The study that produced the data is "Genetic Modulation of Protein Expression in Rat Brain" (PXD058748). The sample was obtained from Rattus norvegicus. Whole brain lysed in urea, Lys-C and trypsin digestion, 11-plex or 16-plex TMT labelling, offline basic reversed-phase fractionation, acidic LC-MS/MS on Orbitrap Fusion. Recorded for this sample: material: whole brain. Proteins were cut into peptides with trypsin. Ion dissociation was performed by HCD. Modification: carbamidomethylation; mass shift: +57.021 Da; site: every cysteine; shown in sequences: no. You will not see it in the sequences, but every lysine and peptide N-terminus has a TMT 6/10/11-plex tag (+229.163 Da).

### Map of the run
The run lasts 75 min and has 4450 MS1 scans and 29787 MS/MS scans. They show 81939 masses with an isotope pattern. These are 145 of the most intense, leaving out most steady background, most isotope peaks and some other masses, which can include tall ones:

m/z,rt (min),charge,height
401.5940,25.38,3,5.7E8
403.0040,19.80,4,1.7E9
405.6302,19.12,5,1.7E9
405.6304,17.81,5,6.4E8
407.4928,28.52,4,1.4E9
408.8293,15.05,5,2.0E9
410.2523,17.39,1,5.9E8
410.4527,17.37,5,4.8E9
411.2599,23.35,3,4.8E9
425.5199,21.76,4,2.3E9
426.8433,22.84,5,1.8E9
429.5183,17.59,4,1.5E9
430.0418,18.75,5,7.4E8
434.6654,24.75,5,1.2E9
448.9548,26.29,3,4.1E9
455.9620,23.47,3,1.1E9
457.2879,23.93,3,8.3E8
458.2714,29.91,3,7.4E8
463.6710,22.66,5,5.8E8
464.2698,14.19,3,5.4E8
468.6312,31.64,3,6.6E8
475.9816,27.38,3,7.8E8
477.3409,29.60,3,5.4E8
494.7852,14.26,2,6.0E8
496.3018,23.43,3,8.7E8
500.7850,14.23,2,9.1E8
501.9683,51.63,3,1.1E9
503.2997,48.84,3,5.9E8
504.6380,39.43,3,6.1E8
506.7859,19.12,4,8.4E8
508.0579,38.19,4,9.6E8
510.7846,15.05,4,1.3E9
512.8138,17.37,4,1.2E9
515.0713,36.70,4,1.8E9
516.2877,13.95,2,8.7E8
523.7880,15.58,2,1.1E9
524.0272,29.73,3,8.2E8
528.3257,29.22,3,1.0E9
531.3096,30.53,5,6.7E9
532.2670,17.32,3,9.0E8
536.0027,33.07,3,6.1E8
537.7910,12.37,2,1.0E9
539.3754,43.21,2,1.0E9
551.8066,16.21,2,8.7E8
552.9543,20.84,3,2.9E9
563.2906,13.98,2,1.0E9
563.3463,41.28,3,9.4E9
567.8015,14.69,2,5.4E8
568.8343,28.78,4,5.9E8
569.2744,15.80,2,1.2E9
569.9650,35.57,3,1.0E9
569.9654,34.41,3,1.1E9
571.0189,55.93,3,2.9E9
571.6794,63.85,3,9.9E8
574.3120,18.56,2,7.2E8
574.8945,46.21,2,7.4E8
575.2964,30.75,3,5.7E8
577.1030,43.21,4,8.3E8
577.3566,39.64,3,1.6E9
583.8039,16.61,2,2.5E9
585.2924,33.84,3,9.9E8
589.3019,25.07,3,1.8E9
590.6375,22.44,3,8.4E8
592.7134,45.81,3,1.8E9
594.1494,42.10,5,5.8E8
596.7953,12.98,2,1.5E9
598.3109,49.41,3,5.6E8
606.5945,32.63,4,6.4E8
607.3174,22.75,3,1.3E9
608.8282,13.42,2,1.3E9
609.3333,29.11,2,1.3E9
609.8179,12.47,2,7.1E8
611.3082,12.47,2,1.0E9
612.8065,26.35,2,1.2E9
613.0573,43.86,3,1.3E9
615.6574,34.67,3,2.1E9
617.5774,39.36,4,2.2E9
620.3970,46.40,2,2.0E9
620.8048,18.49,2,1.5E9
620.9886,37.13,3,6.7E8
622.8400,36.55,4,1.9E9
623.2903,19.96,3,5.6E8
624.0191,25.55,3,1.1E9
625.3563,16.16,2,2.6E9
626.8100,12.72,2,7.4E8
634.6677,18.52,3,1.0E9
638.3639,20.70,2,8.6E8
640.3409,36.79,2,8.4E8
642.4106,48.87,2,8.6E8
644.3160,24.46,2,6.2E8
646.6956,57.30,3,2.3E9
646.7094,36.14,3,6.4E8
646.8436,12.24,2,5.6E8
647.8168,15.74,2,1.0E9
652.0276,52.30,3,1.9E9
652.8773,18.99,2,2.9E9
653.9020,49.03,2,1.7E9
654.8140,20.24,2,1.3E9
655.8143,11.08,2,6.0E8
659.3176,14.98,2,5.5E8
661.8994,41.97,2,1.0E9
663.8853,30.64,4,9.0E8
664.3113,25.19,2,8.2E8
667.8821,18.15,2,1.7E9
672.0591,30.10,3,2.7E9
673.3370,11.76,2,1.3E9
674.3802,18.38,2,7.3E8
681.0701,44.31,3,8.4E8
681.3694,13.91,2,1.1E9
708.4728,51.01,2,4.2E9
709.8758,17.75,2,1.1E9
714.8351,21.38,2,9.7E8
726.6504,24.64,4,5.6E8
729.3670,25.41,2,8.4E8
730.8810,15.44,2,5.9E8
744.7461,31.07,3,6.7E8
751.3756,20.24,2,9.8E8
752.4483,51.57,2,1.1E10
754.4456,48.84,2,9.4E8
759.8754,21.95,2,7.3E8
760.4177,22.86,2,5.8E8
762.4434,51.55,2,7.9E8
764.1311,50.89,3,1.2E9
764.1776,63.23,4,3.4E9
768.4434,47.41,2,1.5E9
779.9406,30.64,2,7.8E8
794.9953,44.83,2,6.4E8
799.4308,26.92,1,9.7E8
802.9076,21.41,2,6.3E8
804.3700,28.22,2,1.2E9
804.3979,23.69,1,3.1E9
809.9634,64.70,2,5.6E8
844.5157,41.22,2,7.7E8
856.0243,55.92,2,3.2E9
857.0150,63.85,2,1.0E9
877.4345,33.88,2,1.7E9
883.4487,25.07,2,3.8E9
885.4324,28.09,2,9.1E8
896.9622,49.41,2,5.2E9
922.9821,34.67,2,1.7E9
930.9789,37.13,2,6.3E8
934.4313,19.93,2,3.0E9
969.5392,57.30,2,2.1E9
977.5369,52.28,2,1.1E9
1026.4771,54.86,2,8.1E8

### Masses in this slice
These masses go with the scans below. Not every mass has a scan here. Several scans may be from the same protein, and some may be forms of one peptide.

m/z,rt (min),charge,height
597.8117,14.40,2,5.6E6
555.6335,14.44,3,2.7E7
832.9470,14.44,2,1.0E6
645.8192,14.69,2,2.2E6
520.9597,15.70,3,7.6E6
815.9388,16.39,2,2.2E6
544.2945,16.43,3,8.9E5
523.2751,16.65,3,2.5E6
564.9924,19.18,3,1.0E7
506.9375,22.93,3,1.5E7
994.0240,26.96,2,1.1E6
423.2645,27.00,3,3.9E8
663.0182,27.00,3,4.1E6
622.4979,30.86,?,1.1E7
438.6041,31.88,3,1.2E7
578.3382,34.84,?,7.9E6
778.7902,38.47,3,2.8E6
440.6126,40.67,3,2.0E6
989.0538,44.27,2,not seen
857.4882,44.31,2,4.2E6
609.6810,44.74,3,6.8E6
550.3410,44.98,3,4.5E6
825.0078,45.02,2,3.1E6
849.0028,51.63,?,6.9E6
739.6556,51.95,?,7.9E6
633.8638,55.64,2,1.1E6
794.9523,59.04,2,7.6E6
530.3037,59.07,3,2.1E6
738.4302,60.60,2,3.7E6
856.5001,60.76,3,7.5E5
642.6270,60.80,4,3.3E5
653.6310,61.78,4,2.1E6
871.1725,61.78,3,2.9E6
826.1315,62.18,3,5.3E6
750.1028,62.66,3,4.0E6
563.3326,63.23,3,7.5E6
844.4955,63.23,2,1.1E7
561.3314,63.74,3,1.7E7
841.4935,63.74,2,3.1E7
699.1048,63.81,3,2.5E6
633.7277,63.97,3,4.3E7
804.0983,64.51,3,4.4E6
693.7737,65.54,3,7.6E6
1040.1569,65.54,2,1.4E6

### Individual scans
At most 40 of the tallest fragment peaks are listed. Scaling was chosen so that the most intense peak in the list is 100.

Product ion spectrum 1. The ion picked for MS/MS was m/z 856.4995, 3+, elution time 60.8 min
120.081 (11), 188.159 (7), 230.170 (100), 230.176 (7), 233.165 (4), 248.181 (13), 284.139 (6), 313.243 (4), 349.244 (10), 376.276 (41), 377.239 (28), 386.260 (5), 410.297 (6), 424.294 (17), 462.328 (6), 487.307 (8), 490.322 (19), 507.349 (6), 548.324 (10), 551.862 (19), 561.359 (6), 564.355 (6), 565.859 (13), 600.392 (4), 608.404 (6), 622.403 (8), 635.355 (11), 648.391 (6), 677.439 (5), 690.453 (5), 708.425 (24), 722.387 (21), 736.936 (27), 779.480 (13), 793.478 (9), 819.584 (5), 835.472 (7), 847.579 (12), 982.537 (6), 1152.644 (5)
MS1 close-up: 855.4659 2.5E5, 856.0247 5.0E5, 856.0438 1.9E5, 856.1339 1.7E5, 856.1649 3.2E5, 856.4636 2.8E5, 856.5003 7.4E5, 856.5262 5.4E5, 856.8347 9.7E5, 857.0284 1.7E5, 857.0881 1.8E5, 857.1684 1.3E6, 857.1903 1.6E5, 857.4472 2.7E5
Peptide: FLKPWLGDGLFLSSGDK, almost certain, 99%
Peak assignments: 120.081 is imm F, 230.170 is tag ion, 284.139 is internal-PW, 349.244 is a(1), 376.276 is y(1), 377.239 is b(1), 424.294 is b(3)^2+, 462.328 is a(2), 490.322 is b(2), 548.324 is y(3), 565.859 is b(5)^2+, 622.403 is b(6)^2+, 635.355 is y(4), 708.425 is b(8)^2+, 722.387 is y(5), 736.936 is b(9)^2+, 793.478 is b(10)^2+, 819.584 is a(3), 835.472 is y(6), 847.579 is b(3), 982.537 is y(7), 1152.644 is y(9)

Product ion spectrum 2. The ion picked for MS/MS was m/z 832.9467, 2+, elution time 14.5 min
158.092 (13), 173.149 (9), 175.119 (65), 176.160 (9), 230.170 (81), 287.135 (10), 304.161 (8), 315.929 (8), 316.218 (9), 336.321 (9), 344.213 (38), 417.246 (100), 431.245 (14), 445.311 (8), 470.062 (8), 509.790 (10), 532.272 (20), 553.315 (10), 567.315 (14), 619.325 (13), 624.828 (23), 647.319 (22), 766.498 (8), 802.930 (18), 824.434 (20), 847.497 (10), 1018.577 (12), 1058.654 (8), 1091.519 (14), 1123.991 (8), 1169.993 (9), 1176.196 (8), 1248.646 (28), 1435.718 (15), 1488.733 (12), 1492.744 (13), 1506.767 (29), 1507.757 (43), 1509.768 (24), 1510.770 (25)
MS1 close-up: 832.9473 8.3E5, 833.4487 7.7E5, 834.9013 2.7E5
Peptide: NSSEKEDLER, almost certain, 99%
Peak assignments: 158.092 is y(1)-17, 175.119 is y(1), 230.170 is tag ion, 287.135 is y(2)-17, 304.161 is y(2), 316.218 is a(1), 344.213 is b(1), 417.246 is y(3), 431.245 is b(2), 509.790 is y(6)^2+, 532.272 is y(4), 567.315 is b(6)^2+, 619.325 is a(4), 624.828 is b(7)^2+, 647.319 is b(4), 824.434 is prec-17^2+, 1018.577 is y(6), 1248.646 is b(7)

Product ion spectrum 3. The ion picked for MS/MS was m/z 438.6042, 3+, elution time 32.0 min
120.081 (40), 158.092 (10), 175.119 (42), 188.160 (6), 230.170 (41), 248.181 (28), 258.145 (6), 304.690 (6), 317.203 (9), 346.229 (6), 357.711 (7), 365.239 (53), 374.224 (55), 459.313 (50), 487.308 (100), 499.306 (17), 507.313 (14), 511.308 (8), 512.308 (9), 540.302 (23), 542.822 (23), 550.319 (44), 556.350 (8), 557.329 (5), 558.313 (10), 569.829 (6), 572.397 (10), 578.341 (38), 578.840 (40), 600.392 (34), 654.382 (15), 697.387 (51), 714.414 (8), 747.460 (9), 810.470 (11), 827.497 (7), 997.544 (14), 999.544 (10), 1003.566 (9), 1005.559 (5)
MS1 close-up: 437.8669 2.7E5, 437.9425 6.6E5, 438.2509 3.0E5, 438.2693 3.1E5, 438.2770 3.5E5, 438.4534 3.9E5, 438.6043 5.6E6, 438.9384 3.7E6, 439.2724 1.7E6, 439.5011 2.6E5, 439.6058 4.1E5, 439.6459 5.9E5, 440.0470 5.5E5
Peptide: LEELLLGAAR, about even, 45%; GRDRVGVGIR, less likely, 10%
More than one sequence is compatible with the scan.
Peak assignments under the best match: 158.092 is y(1)-17, 175.119 is y(1), 230.170 is tag ion, 487.308 is y(5), 600.392 is y(6), 714.414 is b(4), 827.497 is b(5)

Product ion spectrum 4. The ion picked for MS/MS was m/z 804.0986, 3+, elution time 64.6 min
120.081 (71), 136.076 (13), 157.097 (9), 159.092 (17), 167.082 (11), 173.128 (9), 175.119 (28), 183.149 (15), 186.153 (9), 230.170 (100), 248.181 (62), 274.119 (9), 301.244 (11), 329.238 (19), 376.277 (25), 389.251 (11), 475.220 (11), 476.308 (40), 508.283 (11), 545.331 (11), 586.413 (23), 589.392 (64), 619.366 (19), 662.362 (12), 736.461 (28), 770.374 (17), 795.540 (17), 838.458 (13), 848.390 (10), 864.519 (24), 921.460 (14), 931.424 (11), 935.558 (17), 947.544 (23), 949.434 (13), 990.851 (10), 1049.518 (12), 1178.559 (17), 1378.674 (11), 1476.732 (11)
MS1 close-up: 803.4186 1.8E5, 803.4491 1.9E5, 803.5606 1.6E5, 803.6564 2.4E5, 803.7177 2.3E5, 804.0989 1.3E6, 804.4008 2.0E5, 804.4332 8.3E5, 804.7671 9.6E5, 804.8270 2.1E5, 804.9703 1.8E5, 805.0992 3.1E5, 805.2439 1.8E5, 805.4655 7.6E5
Peptide: VFLFQAPSLEQMQSWITR, almost certain, 99%
Peak assignments: 120.081 is imm F, 159.092 is imm W, 175.119 is y(1), 230.170 is tag ion, 274.119 is internal-SW, 301.244 is a(1), 329.238 is b(1), 389.251 is y(3), 476.308 is b(2), 589.392 is b(3), 662.362 is y(5), 736.461 is b(4), 864.519 is b(5), 921.460 is y(7), 935.558 is b(6), 1049.518 is y(8), 1178.559 is y(9), 1378.674 is y(11)

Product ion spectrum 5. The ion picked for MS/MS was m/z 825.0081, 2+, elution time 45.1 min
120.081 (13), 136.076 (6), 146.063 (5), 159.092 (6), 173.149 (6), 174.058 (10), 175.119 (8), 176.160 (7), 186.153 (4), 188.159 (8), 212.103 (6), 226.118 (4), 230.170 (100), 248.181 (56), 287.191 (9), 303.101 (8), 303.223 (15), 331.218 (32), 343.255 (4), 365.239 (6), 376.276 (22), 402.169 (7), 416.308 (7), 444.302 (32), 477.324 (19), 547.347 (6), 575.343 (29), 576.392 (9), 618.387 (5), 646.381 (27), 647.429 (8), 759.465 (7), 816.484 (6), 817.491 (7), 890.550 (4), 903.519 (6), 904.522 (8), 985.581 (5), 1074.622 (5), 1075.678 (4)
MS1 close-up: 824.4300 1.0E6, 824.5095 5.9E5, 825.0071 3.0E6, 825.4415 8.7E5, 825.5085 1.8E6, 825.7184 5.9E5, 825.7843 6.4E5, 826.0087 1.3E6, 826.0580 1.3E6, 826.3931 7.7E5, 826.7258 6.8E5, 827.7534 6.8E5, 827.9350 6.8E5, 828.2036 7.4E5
Peptide: TLMALGSVAVTK, almost certain, 99%
Peak assignments: 230.170 is tag ion, 303.223 is a(1), 331.218 is b(1), 376.276 is y(1), 416.308 is a(2), 444.302 is b(2), 477.324 is y(2), 547.347 is a(3), 575.343 is b(3), 576.392 is y(3), 618.387 is a(4), 646.381 is b(4), 647.429 is y(4), 759.465 is b(5), 816.484 is b(6), 890.550 is y(7), 903.519 is b(7)

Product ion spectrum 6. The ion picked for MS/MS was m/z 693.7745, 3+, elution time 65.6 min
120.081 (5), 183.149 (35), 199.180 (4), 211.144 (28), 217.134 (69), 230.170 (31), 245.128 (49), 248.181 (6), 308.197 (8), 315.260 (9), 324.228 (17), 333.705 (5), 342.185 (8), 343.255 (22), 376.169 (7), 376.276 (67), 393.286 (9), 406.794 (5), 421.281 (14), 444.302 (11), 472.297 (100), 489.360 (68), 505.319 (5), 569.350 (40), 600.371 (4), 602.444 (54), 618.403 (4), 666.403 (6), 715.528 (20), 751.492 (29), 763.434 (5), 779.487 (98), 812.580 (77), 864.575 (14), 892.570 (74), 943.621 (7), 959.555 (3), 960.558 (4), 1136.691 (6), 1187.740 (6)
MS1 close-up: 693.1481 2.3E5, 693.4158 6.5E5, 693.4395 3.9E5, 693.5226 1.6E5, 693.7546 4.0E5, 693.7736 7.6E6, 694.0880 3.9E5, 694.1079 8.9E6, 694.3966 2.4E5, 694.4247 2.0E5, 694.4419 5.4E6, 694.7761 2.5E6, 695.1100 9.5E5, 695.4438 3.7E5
Peptide: LEPPLIPFMPLLIK, almost certain, 99%
Peak assignments: 120.081 is imm F, 183.149 is internal-PL-28, 211.144 is internal-PL, 217.134 is internal-PF-28, 230.170 is tag ion, 245.128 is internal-PF, 308.197 is internal-PPL, 315.260 is a(1), 324.228 is internal-PLI, 342.185 is internal-MPL, 343.255 is b(1), 376.169 is internal-PFM, 376.276 is y(1), 406.794 is y(5)^2+, 421.281 is internal-PPLI, 444.302 is a(2), 472.297 is b(2), 489.360 is y(2), 569.350 is b(3), 602.444 is y(3), 666.403 is b(4), 715.528 is y(4), 751.492 is a(5), 779.487 is b(5), 812.580 is y(5), 864.575 is a(6), 892.570 is b(6), 943.621 is y(6), 1136.691 is b(8), 1187.740 is y(8)

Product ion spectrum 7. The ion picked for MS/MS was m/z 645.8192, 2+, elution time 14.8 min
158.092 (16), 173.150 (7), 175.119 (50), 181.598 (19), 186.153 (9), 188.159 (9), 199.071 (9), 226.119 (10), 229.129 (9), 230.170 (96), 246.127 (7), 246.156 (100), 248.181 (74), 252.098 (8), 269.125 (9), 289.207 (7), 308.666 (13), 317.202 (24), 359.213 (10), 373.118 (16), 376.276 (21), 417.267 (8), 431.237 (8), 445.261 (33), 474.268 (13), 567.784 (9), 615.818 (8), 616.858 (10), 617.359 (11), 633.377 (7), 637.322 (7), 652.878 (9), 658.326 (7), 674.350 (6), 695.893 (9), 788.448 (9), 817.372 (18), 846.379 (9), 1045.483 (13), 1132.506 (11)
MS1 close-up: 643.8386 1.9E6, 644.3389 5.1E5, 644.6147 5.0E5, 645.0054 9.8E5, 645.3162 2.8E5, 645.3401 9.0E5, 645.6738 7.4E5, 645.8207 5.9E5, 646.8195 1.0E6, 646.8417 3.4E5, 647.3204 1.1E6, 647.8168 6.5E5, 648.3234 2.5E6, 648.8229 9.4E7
Peptide: SQPCDLDAR, almost certain, 99%
Peak assignments: 158.092 is y(1)-17, 175.119 is y(1), 226.119 is internal-QP, 229.129 is y(2)-17, 230.170 is tag ion, 246.156 is y(2), 289.207 is a(1), 317.202 is b(1), 373.118 is internal-PCD, 417.267 is a(2), 445.261 is b(2), 474.268 is y(4), 817.372 is b(5), 846.379 is y(7), 1045.483 is b(7)

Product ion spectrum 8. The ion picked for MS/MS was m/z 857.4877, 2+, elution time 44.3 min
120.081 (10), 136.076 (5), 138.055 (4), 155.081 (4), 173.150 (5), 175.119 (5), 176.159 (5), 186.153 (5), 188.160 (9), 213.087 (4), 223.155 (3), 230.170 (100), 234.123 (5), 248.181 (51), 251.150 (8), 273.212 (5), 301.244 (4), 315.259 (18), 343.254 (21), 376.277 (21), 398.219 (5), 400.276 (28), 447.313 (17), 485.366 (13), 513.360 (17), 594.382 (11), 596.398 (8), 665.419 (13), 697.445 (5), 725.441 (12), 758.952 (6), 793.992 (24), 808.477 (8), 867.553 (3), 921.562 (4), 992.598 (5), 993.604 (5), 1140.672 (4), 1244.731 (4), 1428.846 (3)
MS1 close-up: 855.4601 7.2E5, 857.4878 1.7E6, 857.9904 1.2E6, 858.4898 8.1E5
Peptide: LGLM[Oxidation]EM[Oxidation]IAFAK, almost certain, 99%
Peak assignments: 120.081 is imm F, 230.170 is tag ion, 315.259 is a(1), 343.254 is b(1), 376.277 is y(1), 400.276 is b(2), 447.313 is y(2), 485.366 is a(3), 513.360 is b(3), 594.382 is y(3), 596.398 is b(4)-64, 665.419 is y(4), 725.441 is b(5)-64

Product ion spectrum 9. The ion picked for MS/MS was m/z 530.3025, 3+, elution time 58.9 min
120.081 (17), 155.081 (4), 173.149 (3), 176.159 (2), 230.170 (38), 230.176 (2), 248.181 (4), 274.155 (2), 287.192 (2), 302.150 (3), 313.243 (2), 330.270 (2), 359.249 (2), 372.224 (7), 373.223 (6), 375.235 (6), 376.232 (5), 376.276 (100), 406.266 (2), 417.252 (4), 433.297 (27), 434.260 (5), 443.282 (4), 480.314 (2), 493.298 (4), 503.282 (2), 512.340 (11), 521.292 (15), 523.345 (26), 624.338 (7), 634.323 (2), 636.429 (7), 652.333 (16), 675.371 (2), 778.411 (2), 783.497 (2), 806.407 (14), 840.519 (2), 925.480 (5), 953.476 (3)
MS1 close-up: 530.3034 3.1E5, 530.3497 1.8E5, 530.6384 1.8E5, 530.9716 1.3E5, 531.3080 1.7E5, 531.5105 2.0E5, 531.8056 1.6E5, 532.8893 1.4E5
Peptide: GFSMPGFLFK, almost certain, 99%
Peak assignments: 120.081 is imm F, 155.081 is internal-PG, 230.170 is tag ion, 287.192 is b(1), 302.150 is internal-PGF, 359.249 is y(1)-17, 376.276 is y(1), 406.266 is a(2), 434.260 is b(2), 493.298 is a(3), 503.282 is b(3)-18, 521.292 is b(3), 523.345 is y(2), 624.338 is a(4), 634.323 is b(4)-18, 636.429 is y(3), 652.333 is b(4), 778.411 is a(6), 783.497 is y(4), 806.407 is b(6), 840.519 is y(5), 925.480 is a(7), 953.476 is b(7)

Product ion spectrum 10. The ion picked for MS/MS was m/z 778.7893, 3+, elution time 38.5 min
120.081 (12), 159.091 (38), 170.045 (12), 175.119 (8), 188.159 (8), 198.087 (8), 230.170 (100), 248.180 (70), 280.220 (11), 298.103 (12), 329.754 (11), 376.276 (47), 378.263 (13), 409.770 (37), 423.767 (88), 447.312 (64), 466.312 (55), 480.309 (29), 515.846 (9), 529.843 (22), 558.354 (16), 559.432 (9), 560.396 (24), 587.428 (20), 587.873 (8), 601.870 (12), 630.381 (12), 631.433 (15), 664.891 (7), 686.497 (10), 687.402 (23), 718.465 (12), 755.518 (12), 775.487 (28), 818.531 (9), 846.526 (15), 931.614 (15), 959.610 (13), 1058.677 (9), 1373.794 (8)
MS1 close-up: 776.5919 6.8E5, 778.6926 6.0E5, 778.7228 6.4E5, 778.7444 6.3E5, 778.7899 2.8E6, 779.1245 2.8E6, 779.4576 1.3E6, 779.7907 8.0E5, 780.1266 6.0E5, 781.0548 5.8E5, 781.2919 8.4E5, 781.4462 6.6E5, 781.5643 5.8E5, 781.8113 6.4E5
Peptide: KVCIVGSGNWGSAIAK, almost certain, 99%
Peak assignments: 159.091 is imm W, 230.170 is tag ion, 376.276 is y(1), 423.767 is b(3)^2+, 447.312 is y(2), 480.309 is b(4)^2+, 529.843 is b(5)^2+, 558.354 is b(6)^2+, 559.432 is a(1), 560.396 is y(3), 587.428 is b(1), 601.870 is b(7)^2+, 630.381 is b(8)^2+, 631.433 is y(4), 686.497 is b(2), 687.402 is b(9)^2+, 718.465 is y(5), 775.487 is y(6), 818.531 is a(3), 846.526 is b(3), 931.614 is a(4), 959.610 is b(4), 1058.677 is b(5), 1373.794 is b(9)

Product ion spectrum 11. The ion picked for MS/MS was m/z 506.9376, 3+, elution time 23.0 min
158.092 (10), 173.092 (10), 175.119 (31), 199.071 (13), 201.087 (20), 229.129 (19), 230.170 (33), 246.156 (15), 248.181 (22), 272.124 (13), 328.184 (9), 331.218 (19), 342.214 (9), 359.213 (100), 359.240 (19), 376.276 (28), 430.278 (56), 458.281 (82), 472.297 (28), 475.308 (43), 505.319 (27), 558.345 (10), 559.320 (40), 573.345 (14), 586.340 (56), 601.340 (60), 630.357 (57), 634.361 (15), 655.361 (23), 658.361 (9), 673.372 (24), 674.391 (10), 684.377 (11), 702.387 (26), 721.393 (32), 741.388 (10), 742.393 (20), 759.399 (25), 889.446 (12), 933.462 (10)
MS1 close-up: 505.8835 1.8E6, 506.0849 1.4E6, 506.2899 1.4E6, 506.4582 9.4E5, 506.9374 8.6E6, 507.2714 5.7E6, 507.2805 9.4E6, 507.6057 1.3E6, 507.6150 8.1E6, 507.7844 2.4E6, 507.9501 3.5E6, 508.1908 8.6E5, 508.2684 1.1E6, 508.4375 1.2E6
Peptide: EVQSSEAEALAR, almost certain, 99%
Peak assignments: 158.092 is y(1)-17, 173.092 is internal-EA-28, 175.119 is y(1), 201.087 is internal-EA, 229.129 is y(2)-17, 230.170 is tag ion, 246.156 is y(2), 272.124 is internal-AEA, 331.218 is a(1), 342.214 is y(3)-17, 359.213 is b(1), 359.240 is y(3), 430.278 is y(4), 458.281 is b(2), 558.345 is a(3), 559.320 is y(5), 586.340 is b(3), 630.357 is y(6), 655.361 is b(4)-18, 673.372 is b(4), 741.388 is y(7)-18, 742.393 is b(5)-18, 759.399 is y(7), 889.446 is b(6), 933.462 is y(9)

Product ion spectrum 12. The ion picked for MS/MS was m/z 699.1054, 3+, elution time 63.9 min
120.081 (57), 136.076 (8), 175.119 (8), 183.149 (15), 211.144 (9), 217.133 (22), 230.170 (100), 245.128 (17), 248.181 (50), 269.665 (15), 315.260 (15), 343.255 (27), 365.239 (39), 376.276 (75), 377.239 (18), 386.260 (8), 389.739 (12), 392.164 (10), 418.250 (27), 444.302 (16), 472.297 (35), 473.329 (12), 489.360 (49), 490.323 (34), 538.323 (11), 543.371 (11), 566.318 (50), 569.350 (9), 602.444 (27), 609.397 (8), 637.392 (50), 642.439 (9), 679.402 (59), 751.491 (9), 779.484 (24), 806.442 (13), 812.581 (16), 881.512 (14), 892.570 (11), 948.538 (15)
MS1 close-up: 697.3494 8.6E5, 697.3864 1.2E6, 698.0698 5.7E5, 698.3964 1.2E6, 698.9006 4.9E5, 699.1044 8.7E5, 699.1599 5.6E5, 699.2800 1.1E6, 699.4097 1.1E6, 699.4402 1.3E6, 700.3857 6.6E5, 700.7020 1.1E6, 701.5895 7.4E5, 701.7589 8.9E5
Compared with scan 6, this peptide measures about 15.99 Da heavier. Recurring here: scan 6's b(2), b(3), b(5), b(6), y(1), y(2), y(3) and y(5).
Peptide: LEPPLIPFM[Oxidation]PLLIK, almost certain, 99%
Peak assignments: 120.081 is imm F, 230.170 is tag ion, 315.260 is a(1), 343.255 is b(1), 376.276 is y(1), 392.164 is internal-PFM[Oxidation], 444.302 is a(2), 472.297 is b(2), 489.360 is y(2), 569.350 is b(3), 602.444 is y(3), 751.491 is a(5), 779.484 is b(5), 812.581 is y(5), 892.570 is b(6)

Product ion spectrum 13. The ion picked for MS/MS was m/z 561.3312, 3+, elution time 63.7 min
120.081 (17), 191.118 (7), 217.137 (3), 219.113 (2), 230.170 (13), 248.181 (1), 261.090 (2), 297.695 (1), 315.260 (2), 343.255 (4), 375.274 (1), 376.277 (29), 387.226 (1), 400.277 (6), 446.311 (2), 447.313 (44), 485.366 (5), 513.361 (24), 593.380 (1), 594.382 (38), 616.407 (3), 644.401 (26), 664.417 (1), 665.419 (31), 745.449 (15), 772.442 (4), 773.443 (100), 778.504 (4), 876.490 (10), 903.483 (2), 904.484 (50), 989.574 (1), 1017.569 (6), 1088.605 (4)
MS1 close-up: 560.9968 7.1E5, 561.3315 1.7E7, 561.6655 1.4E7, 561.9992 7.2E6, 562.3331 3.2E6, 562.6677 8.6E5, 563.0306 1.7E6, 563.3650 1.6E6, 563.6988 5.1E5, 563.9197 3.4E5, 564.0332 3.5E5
Compared with scan 8, the neutral mass is about 31.99 Da lighter. Shared peaks include that scan's b(1), b(2), b(3), y(1), y(2), y(3) and y(4).
Peptide: LGLMEMIAFAK, almost certain, 99%
Peak assignments: 120.081 is imm F, 191.118 is internal-AF-28, 219.113 is internal-AF, 230.170 is tag ion, 261.090 is internal-ME, 297.695 is y(3)^2+, 315.260 is a(1), 343.255 is b(1), 376.277 is y(1), 400.277 is b(2), 447.313 is y(2), 485.366 is a(3), 513.361 is b(3), 594.382 is y(3), 616.407 is a(4), 644.401 is b(4), 665.419 is y(4), 745.449 is a(5), 773.443 is b(5), 778.504 is y(5), 876.490 is a(6), 904.484 is b(6), 989.574 is a(7), 1017.569 is b(7), 1088.605 is b(8)

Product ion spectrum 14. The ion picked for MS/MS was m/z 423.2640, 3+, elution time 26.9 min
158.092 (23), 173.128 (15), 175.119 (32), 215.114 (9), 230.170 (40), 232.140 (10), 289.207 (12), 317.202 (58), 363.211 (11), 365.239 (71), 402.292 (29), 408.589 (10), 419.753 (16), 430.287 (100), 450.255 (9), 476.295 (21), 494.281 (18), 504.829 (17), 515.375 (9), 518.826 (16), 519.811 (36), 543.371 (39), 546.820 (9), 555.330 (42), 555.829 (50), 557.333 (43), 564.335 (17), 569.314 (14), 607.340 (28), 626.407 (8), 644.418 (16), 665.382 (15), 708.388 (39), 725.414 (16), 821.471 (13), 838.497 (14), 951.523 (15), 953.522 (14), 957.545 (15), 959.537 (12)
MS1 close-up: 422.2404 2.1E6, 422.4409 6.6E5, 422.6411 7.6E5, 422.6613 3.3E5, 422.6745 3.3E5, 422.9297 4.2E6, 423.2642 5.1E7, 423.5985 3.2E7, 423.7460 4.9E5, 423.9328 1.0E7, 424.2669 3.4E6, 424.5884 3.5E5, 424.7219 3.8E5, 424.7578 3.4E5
Peptide: SHGLTIVRR, about even, 45%
Peak assignments: 158.092 is y(1)-17, 175.119 is y(1), 230.170 is tag ion, 289.207 is a(1), 317.202 is b(1), 363.211 is b(5)^2+, 419.753 is b(6)^2+, 430.287 is y(3), 476.295 is y(8)^2+, 543.371 is y(4), 626.407 is y(5)-18, 644.418 is y(5), 725.414 is b(5), 838.497 is b(6)

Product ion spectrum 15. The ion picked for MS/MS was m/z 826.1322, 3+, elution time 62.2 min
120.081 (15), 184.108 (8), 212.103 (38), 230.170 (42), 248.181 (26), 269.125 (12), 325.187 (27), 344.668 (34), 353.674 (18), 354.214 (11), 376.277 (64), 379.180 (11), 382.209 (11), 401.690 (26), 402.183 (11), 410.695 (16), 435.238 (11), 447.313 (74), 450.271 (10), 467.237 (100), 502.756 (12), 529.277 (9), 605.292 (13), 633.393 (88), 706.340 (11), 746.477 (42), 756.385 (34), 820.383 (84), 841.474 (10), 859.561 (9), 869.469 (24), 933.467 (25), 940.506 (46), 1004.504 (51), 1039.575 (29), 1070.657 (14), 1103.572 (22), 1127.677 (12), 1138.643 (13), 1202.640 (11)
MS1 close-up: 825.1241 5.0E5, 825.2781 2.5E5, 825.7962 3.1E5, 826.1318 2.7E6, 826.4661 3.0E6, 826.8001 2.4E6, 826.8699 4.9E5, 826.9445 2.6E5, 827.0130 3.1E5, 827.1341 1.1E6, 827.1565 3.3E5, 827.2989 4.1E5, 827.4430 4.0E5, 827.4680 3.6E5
Peptide: M[Oxidation]NNTNLAVVFGPNLLWAK, almost certain, 99%
Peak assignments: 120.081 is imm F, 184.108 is internal-PN-28, 212.103 is internal-PN, 230.170 is tag ion, 269.125 is internal-GPN, 325.187 is internal-PNL, 376.277 is y(1), 382.209 is internal-GPNL, 447.313 is y(2), 605.292 is b(3), 633.393 is y(3), 706.340 is b(4), 746.477 is y(4), 756.385 is b(5)-64, 820.383 is b(5), 859.561 is y(5), 869.469 is b(6)-64, 933.467 is b(6), 940.506 is b(7)-64, 1004.504 is b(7), 1039.575 is b(8)-64, 1070.657 is y(7), 1103.572 is b(8), 1127.677 is y(8), 1138.643 is b(9)-64, 1202.640 is b(9)

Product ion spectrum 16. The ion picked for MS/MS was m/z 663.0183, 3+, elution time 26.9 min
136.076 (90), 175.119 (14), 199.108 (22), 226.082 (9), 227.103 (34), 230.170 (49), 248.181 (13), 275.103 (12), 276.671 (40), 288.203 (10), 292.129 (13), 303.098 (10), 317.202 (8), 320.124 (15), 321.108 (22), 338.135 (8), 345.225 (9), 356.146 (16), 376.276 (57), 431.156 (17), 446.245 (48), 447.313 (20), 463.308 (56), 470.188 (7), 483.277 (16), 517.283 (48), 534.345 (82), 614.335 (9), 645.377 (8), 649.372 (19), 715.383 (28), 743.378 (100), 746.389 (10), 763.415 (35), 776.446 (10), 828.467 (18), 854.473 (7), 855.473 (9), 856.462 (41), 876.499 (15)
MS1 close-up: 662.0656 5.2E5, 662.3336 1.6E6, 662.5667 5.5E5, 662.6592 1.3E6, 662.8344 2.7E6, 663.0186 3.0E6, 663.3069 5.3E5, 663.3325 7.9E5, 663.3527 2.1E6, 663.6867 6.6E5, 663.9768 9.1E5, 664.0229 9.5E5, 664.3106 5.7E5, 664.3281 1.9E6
Peptide: TDAPELPEENQASK, almost certain, 99%
Peak assignments: 199.108 is internal-PE-28, 227.103 is internal-PE, 230.170 is tag ion, 338.135 is internal-PEE-18, 356.146 is internal-PEE, 376.276 is y(1), 446.245 is b(2), 463.308 is y(2), 470.188 is internal-PEEN, 517.283 is b(3), 534.345 is y(3), 614.335 is b(4), 645.377 is y(4)-17, 715.383 is a(5), 743.378 is b(5), 776.446 is y(5), 828.467 is a(6), 856.462 is b(6)

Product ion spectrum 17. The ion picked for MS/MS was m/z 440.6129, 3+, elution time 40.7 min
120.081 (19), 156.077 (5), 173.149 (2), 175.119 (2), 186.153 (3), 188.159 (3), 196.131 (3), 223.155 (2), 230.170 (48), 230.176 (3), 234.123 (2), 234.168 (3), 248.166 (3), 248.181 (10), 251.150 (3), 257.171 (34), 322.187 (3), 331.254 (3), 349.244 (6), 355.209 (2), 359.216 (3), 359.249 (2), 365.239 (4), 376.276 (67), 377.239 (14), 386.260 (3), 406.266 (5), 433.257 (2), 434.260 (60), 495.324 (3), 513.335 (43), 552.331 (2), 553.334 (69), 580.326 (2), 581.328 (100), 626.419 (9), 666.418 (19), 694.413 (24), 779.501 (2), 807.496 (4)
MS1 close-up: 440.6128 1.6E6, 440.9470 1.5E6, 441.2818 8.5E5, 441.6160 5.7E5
Peptide: FGFILHK, almost certain, 99%
Peak assignments: 120.081 is imm F, 223.155 is internal-LH-28, 230.170 is tag ion, 251.150 is internal-LH, 257.171 is y(2)^2+, 349.244 is a(1), 359.249 is y(1)-17, 376.276 is y(1), 377.239 is b(1), 406.266 is a(2), 434.260 is b(2), 495.324 is y(2)-18, 513.335 is y(2), 553.334 is a(3), 581.328 is b(3), 626.419 is y(3), 666.418 is a(4), 694.413 is b(4), 779.501 is a(5), 807.496 is b(5)

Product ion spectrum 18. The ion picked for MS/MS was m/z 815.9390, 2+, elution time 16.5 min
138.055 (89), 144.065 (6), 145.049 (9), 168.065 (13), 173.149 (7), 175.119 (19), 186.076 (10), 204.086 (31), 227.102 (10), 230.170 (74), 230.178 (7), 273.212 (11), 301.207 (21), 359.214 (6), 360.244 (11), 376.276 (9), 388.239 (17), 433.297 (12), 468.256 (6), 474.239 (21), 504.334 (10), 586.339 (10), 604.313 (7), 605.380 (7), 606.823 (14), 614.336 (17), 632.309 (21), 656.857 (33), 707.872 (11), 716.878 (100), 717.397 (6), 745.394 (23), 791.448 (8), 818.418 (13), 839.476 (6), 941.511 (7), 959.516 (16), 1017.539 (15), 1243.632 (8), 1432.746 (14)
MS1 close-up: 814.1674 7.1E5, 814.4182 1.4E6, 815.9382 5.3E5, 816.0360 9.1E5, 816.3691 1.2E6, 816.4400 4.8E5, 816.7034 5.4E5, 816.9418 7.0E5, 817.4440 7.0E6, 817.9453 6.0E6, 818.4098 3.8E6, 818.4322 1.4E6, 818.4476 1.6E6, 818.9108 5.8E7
Peptide: ASPEPEGETAGK, almost certain, 99%
Peak assignments: 230.170 is tag ion, 273.212 is a(1), 301.207 is b(1), 360.244 is a(2), 376.276 is y(1), 388.239 is b(2), 433.297 is y(2), 504.334 is y(3), 586.339 is a(4), 605.380 is y(4), 614.336 is b(4), 717.397 is y(5)-17, 791.448 is y(6), 1017.539 is y(8), 1243.632 is y(10)

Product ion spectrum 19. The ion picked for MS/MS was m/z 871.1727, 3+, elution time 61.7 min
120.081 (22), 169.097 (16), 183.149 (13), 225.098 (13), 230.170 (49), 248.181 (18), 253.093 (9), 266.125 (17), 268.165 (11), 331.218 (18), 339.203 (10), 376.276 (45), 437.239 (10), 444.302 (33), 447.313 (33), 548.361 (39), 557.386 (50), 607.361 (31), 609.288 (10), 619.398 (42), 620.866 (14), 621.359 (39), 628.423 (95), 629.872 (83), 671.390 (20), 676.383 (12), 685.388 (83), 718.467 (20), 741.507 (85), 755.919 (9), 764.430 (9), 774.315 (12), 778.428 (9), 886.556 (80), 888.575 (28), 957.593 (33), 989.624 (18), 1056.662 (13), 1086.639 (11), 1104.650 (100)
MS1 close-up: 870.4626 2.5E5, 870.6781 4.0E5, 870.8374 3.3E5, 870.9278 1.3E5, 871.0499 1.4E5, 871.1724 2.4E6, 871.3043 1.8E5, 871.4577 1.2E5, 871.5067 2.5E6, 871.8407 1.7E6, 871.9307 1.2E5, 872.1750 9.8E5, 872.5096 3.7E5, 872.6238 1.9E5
Peptide: TLLALFTDHQWVAPAVATAK, almost certain, 99%
Peak assignments: 120.081 is imm F, 169.097 is internal-AP, 225.098 is internal-DH-28, 230.170 is tag ion, 253.093 is internal-DH, 266.125 is internal-HQ, 268.165 is internal-VAP, 331.218 is b(1), 339.203 is internal-VAPA, 376.276 is y(1), 444.302 is b(2), 447.313 is y(2), 548.361 is y(3), 557.386 is b(3), 619.398 is y(4), 621.359 is b(9)^2+, 628.423 is b(4), 676.383 is b(10)-18^2+, 685.388 is b(10)^2+, 718.467 is y(5), 741.507 is b(5), 778.428 is b(11)^2+, 886.556 is y(7), 888.575 is b(6), 957.593 is y(8), 989.624 is b(7), 1056.662 is y(9), 1086.639 is b(8)-18, 1104.650 is b(8)

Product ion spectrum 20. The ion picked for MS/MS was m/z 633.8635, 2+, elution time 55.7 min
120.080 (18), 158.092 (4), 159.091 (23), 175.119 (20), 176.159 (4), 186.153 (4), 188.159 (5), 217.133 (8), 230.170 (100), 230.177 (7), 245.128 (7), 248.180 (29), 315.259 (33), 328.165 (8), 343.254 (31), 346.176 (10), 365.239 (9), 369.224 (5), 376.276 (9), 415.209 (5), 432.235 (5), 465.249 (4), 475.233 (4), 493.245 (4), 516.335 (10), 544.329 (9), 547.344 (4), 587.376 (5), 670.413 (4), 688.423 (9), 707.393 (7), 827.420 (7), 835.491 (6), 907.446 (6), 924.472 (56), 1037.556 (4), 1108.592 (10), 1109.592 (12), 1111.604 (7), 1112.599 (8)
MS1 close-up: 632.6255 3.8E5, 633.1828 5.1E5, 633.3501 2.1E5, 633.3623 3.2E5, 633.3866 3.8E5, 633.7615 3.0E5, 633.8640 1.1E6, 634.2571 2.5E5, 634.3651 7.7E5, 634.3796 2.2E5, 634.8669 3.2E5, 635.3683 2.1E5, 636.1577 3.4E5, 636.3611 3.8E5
Peptide: IPFTFWAR, almost certain, 99%
Peak assignments: 120.080 is imm F, 158.092 is y(1)-17, 159.091 is imm W, 175.119 is y(1), 217.133 is internal-PF-28, 230.170 is tag ion, 245.128 is internal-PF, 315.259 is a(1), 328.165 is internal-PFT-18, 343.254 is b(1), 346.176 is internal-PFT, 415.209 is y(3)-17, 432.235 is y(3), 493.245 is internal-PFTF, 587.376 is b(3), 670.413 is b(4)-18, 688.423 is b(4), 827.420 is y(6), 835.491 is b(5), 907.446 is y(7)-17, 924.472 is y(7)

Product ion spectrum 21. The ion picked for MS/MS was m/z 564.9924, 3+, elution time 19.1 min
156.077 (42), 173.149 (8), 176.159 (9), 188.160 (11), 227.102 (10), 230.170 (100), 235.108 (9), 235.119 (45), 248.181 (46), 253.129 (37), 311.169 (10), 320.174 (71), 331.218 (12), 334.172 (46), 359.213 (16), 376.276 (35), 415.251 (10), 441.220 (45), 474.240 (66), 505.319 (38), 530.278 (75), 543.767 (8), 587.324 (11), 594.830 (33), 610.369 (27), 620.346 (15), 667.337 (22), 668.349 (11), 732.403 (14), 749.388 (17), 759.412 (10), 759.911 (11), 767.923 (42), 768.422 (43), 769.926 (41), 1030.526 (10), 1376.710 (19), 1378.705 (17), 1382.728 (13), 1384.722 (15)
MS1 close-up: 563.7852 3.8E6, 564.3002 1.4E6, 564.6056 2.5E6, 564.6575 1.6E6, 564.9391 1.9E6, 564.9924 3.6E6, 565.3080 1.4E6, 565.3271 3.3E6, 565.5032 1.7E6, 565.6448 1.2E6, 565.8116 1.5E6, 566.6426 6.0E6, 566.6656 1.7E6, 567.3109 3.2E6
Peptide: EDIKEDEK, almost certain, 99%
Peak assignments: 230.170 is tag ion, 331.218 is a(1), 359.213 is b(1), 376.276 is y(1), 474.240 is b(2), 505.319 is y(2), 587.324 is b(3), 594.830 is b(6)^2+, 610.369 is y(6)^2+, 620.346 is y(3), 749.388 is y(4)

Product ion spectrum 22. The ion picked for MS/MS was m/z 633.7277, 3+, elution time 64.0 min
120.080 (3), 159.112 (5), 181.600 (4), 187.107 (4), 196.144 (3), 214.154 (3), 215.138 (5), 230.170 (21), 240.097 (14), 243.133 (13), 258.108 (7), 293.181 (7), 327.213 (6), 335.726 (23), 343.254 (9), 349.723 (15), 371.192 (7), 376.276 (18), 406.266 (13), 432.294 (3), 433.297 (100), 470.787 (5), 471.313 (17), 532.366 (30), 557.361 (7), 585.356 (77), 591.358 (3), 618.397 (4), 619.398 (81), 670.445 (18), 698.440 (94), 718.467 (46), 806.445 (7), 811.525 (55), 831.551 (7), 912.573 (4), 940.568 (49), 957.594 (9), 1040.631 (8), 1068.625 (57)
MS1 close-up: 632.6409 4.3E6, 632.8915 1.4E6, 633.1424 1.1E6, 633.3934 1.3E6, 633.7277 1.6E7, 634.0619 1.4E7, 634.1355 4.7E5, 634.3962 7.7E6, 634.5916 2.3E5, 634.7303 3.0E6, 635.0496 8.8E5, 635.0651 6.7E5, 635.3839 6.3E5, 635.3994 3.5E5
Peptide: LQNILEQIVSVGK, almost certain, 99%
Peak assignments: 159.112 is internal-VS-28, 187.107 is internal-VS, 215.138 is internal-LE-28, 230.170 is tag ion, 240.097 is internal-EQ-18, 243.133 is internal-LE, 258.108 is internal-EQ, 343.254 is b(1), 371.192 is internal-LEQ, 376.276 is y(1), 433.297 is y(2), 471.313 is b(2), 532.366 is y(3), 557.361 is a(3), 585.356 is b(3), 619.398 is y(4), 670.445 is a(4), 698.440 is b(4), 718.467 is y(5), 811.525 is b(5), 831.551 is y(6), 912.573 is a(6), 940.568 is b(6), 1040.631 is a(7), 1068.625 is b(7)

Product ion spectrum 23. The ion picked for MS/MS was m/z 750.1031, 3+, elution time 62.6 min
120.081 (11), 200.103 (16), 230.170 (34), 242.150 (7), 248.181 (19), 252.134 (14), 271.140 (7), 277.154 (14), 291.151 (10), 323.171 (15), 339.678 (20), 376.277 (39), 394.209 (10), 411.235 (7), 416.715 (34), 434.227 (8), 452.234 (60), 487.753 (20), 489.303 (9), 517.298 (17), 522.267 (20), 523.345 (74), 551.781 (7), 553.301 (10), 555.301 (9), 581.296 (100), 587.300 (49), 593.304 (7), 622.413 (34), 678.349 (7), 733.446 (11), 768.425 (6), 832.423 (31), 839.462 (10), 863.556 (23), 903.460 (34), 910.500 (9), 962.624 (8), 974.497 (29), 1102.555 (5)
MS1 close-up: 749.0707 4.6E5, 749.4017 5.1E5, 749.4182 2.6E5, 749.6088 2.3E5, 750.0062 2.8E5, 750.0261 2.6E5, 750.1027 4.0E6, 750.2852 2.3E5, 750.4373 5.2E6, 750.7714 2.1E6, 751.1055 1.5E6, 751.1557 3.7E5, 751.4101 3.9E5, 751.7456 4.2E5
Peptide: M[Oxidation]GFPPGAAQALVLQVFK, almost certain, 99%
Peak assignments: 120.081 is imm F, 200.103 is internal-AQ, 230.170 is tag ion, 242.150 is internal-LQ, 252.134 is internal-PPG, 271.140 is internal-AAQ, 323.171 is internal-PPGA, 376.277 is y(1), 394.209 is internal-PPGAA, 434.227 is b(2), 517.298 is b(3)-64, 522.267 is internal-PPGAAQ, 523.345 is y(2), 553.301 is a(3), 581.296 is b(3), 622.413 is y(3), 678.349 is b(4), 733.446 is y(4)-17, 768.425 is b(6)-64, 832.423 is b(6), 839.462 is b(7)-64, 863.556 is y(5), 903.460 is b(7), 910.500 is b(8)-64, 962.624 is y(6), 974.497 is b(8), 1102.555 is b(9)

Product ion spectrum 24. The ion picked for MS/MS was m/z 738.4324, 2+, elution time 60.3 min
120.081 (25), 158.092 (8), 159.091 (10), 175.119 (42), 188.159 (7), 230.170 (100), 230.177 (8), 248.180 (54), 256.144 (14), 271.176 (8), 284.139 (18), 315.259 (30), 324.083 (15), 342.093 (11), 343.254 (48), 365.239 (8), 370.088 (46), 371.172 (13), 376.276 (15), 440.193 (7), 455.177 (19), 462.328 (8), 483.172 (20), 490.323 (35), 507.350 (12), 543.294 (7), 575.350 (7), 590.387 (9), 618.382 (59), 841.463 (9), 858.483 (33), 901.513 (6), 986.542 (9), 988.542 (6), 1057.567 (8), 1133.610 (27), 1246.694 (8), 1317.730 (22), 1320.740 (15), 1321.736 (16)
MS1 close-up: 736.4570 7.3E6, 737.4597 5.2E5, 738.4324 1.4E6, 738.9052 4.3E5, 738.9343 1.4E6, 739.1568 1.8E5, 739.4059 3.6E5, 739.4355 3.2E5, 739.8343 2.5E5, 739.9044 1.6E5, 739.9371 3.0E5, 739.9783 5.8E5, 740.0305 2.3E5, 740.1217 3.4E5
Peptide: LFQPWSSLLR, almost certain, 99%
Peak assignments: 120.081 is imm F, 158.092 is y(1)-17, 159.091 is imm W, 175.119 is y(1), 230.170 is tag ion, 256.144 is internal-PW-28, 271.176 is y(2)-17, 284.139 is internal-PW, 315.259 is a(1), 343.254 is b(1), 371.172 is internal-PWS, 462.328 is a(2), 490.323 is b(2), 575.350 is y(5), 590.387 is a(3), 618.382 is b(3), 841.463 is y(7)-17, 858.483 is y(7), 901.513 is b(5), 986.542 is y(8), 988.542 is b(6), 1057.567 is b(7)-18, 1133.610 is y(9)

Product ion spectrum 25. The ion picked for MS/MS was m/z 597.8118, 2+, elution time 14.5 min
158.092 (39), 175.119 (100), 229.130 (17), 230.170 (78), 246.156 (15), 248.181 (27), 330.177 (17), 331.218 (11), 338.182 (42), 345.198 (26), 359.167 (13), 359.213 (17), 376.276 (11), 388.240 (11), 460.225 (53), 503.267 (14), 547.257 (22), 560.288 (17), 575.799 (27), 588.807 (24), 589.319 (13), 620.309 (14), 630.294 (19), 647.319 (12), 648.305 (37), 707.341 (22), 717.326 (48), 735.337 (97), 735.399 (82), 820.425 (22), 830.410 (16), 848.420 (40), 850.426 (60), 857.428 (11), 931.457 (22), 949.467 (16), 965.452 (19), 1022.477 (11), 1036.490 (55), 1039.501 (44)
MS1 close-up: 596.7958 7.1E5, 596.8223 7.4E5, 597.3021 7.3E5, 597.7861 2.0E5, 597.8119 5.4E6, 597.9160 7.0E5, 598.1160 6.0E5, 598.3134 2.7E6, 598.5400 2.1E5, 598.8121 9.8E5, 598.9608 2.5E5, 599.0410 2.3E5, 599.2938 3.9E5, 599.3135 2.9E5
Peptide: DDSTSLTAR, almost certain, 99%
Peak assignments: 158.092 is y(1)-17, 175.119 is y(1), 229.130 is y(2)-17, 230.170 is tag ion, 246.156 is y(2), 330.177 is y(3)-17, 345.198 is b(1), 460.225 is b(2), 547.257 is b(3), 588.807 is prec-18^2+, 620.309 is a(4), 630.294 is b(4)-18, 648.305 is b(4), 707.341 is a(5), 717.326 is b(5)-18, 735.337 is b(5), 735.399 is y(7), 820.425 is a(6), 830.410 is b(6)-18, 848.420 is b(6), 850.426 is y(8), 931.457 is b(7)-18, 949.467 is b(7)

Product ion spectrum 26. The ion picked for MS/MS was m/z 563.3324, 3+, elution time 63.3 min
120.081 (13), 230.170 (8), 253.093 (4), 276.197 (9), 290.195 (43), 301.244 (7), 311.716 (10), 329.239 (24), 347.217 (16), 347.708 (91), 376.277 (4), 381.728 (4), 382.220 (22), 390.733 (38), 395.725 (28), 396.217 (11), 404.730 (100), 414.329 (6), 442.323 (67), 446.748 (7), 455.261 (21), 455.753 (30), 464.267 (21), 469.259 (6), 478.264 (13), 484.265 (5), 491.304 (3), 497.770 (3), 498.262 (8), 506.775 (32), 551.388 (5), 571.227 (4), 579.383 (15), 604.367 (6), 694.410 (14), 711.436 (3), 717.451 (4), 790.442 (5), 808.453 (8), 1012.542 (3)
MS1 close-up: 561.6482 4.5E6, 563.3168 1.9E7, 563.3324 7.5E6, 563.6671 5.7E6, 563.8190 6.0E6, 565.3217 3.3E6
Peptide: GVFAIFGLYDK, highly likely, 85%
Peak assignments: 120.081 is imm F, 230.170 is tag ion, 376.277 is y(1), 491.304 is y(2), 604.367 is b(4), 717.451 is b(5)

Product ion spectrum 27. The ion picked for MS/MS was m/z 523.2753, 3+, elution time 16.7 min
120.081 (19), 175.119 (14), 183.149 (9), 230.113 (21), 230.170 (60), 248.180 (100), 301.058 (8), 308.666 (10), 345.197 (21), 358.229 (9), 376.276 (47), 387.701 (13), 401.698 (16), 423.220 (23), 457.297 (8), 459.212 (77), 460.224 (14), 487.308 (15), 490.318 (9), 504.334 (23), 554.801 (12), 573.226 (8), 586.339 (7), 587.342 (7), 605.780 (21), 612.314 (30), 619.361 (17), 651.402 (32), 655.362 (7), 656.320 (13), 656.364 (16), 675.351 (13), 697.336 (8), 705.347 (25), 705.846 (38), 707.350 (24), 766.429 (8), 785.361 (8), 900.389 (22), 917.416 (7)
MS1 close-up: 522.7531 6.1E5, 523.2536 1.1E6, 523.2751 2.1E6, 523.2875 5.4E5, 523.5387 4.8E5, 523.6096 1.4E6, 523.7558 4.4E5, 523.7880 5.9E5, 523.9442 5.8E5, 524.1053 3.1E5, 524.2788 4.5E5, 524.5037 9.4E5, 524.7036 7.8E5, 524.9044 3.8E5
Peptide: DDRGEDFQK, almost certain, 99%
Peak assignments: 120.081 is imm F, 230.170 is tag ion, 308.666 is b(3)^2+, 345.197 is b(1), 376.276 is y(1), 401.698 is b(5)^2+, 459.212 is b(6)^2+, 460.224 is b(2), 487.308 is y(2)-17, 504.334 is y(2), 554.801 is y(7)^2+, 612.314 is y(8)^2+, 651.402 is y(3), 656.320 is b(4)-17, 766.429 is y(4), 785.361 is b(5)-17, 900.389 is b(6)-17, 917.416 is b(6)

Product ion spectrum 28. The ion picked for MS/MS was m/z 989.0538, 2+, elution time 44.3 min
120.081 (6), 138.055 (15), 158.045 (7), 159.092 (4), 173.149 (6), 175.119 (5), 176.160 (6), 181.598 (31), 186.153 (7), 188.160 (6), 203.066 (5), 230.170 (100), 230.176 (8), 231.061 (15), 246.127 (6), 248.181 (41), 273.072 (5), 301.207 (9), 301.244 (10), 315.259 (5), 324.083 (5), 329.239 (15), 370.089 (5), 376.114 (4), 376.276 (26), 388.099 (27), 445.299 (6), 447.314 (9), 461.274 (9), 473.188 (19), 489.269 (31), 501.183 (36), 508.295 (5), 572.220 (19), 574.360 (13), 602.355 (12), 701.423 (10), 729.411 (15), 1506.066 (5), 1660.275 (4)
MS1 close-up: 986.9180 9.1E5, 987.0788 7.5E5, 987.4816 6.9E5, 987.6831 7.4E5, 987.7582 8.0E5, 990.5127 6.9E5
Relative to scan 10, the neutral mass is about 357.25 Da lighter. The peaks in common include scan 10's y(1) and y(2). Shifted by that mass: that scan's b(2) to 329.239 (b(1) here), b(3) to 489.269 (b(2) here), b(4) to 602.355 (b(3) here), b(5) to 701.423 (b(4) here).
Peptide: VCIVGSGNWGSAIAK, highly likely, 90%
Peak assignments: 159.092 is imm W, 230.170 is tag ion, 301.244 is a(1), 329.239 is b(1), 376.276 is y(1), 447.314 is y(2), 461.274 is a(2), 489.269 is b(2), 574.360 is a(3), 602.355 is b(3), 701.423 is b(4)

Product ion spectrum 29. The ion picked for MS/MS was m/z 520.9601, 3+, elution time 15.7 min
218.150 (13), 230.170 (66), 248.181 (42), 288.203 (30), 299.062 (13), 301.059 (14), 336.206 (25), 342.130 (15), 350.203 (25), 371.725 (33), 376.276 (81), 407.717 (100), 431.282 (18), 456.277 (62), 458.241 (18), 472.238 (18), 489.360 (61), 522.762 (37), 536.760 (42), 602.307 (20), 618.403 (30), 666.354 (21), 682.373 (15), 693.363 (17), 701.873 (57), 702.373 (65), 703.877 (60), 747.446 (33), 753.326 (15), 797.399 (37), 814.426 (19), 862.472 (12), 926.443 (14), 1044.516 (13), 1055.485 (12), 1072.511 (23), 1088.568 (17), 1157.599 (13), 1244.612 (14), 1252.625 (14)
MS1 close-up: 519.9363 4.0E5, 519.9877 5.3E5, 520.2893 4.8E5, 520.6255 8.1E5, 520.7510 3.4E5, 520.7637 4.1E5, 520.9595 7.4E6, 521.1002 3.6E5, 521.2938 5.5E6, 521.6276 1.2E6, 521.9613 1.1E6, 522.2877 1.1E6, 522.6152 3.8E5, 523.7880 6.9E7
Peptide: SRPEDEELK, almost certain, 99%
Peak assignments: 230.170 is tag ion, 342.130 is internal-PED, 350.203 is b(4)^2+, 376.276 is y(1), 407.717 is b(5)^2+, 456.277 is b(2)-17, 472.238 is b(6)^2+, 489.360 is y(2), 536.760 is b(7)^2+, 618.403 is y(3), 682.373 is b(4)-17, 747.446 is y(4), 797.399 is b(5)-17, 814.426 is b(5), 862.472 is y(5), 926.443 is b(6)-17, 1044.516 is a(7), 1055.485 is b(7)-17, 1072.511 is b(7), 1088.568 is y(7)

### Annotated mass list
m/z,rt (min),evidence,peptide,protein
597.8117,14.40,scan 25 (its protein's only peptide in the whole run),DDSTSLTAR,Pde4dip (rests on one peptide)
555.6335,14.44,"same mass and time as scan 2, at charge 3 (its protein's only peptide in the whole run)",NSSEKEDLER,Gucy1a1 (rests on one peptide)
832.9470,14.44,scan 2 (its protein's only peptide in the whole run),NSSEKEDLER,Gucy1a1 (rests on one peptide)
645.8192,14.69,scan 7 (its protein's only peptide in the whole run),SQPCDLDAR,Fam53c (rests on one peptide)
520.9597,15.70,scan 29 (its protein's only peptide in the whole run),SRPEDEELK,Acbd7 (rests on one peptide)
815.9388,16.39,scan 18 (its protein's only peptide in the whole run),ASPEPEGETAGK,Irf2bp1 (rests on one peptide)
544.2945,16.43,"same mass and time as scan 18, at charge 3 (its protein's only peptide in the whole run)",ASPEPEGETAGK,Irf2bp1 (rests on one peptide)
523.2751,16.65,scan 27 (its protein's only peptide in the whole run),DDRGEDFQK,R3hdm1 (rests on one peptide)
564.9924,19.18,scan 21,EDIKEDEK,C5
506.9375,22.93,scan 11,EVQSSEAEALAR,Diras2
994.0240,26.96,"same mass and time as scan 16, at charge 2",TDAPELPEENQASK,C5
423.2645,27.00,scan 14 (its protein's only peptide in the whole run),SHGLTIVRR (only a guess),"Prmt2, if the peptide is right (rests on one peptide)"
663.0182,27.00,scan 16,TDAPELPEENQASK,C5
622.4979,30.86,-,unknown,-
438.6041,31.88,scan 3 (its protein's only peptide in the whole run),LEELLLGAAR (only a guess),"Osbpl1a, if the peptide is right (rests on one peptide)"
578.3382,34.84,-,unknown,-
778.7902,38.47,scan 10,KVCIVGSGNWGSAIAK,Gpd1
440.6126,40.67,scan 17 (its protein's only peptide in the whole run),FGFILHK,Fstl5 (rests on one peptide)
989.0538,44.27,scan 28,VCIVGSGNWGSAIAK,Gpd1
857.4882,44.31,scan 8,LGLM[Oxidation]EM[Oxidation]IAFAK,Gpd1
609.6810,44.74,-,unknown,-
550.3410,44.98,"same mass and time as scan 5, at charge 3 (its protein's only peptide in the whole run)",TLMALGSVAVTK,Tagln3 (rests on one peptide)
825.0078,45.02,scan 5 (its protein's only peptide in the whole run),TLMALGSVAVTK,Tagln3 (rests on one peptide)
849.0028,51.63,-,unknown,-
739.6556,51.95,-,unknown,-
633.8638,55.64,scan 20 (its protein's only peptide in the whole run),IPFTFWAR,Maged1 (rests on one peptide)
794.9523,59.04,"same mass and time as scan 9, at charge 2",GFSMPGFLFK,Trio
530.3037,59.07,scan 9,GFSMPGFLFK,Trio
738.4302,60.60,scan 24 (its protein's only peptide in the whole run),LFQPWSSLLR,Cbl (rests on one peptide)
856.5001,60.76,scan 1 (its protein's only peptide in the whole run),FLKPWLGDGLFLSSGDK,Cyp4f5 (rests on one peptide)
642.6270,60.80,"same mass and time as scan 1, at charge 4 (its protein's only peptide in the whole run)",FLKPWLGDGLFLSSGDK,Cyp4f5 (rests on one peptide)
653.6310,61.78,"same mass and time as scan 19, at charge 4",TLLALFTDHQWVAPAVATAK,Nlgn2
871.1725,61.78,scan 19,TLLALFTDHQWVAPAVATAK,Nlgn2
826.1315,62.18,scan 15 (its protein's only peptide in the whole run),M[Oxidation]NNTNLAVVFGPNLLWAK,Arhgap1 (rests on one peptide)
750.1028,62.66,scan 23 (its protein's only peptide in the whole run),M[Oxidation]GFPPGAAQALVLQVFK,Nudcd3 (rests on one peptide)
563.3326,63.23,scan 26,GVFAIFGLYDK,Gria4
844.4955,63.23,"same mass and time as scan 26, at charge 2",GVFAIFGLYDK,Gria4
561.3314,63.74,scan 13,LGLMEMIAFAK,Gpd1
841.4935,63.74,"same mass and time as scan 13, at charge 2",LGLMEMIAFAK,Gpd1
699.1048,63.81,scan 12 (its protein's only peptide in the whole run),LEPPLIPFM[Oxidation]PLLIK,Rapgef4 (rests on one peptide)
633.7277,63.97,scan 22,LQNILEQIVSVGK,Gria4
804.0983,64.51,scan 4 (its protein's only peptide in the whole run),VFLFQAPSLEQMQSWITR,Psd (rests on one peptide)
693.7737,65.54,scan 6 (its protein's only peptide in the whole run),LEPPLIPFMPLLIK,Rapgef4 (rests on one peptide)
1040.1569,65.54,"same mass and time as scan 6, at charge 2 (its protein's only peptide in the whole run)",LEPPLIPFMPLLIK,Rapgef4 (rests on one peptide)

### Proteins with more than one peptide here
- Scans 8, 10, 13 and 28: 3 peptides of Glycerol-3-phosphate dehydrogenase [NAD(+)], cytoplasmic (Gpd1, O35077). These scans cover residues 5-20 and 230-240 of its 349 residues.
- Scans 16 and 21: 2 peptides of Complement C5 (C5, P08650). These scans cover residues 273-280 and 437-450 of its 1681 residues.
- Scans 22 and 26: 2 peptides of Glutamate receptor 4 (Gria4, P19493). These scans cover residues 90-100 and 218-230 of its 902 residues.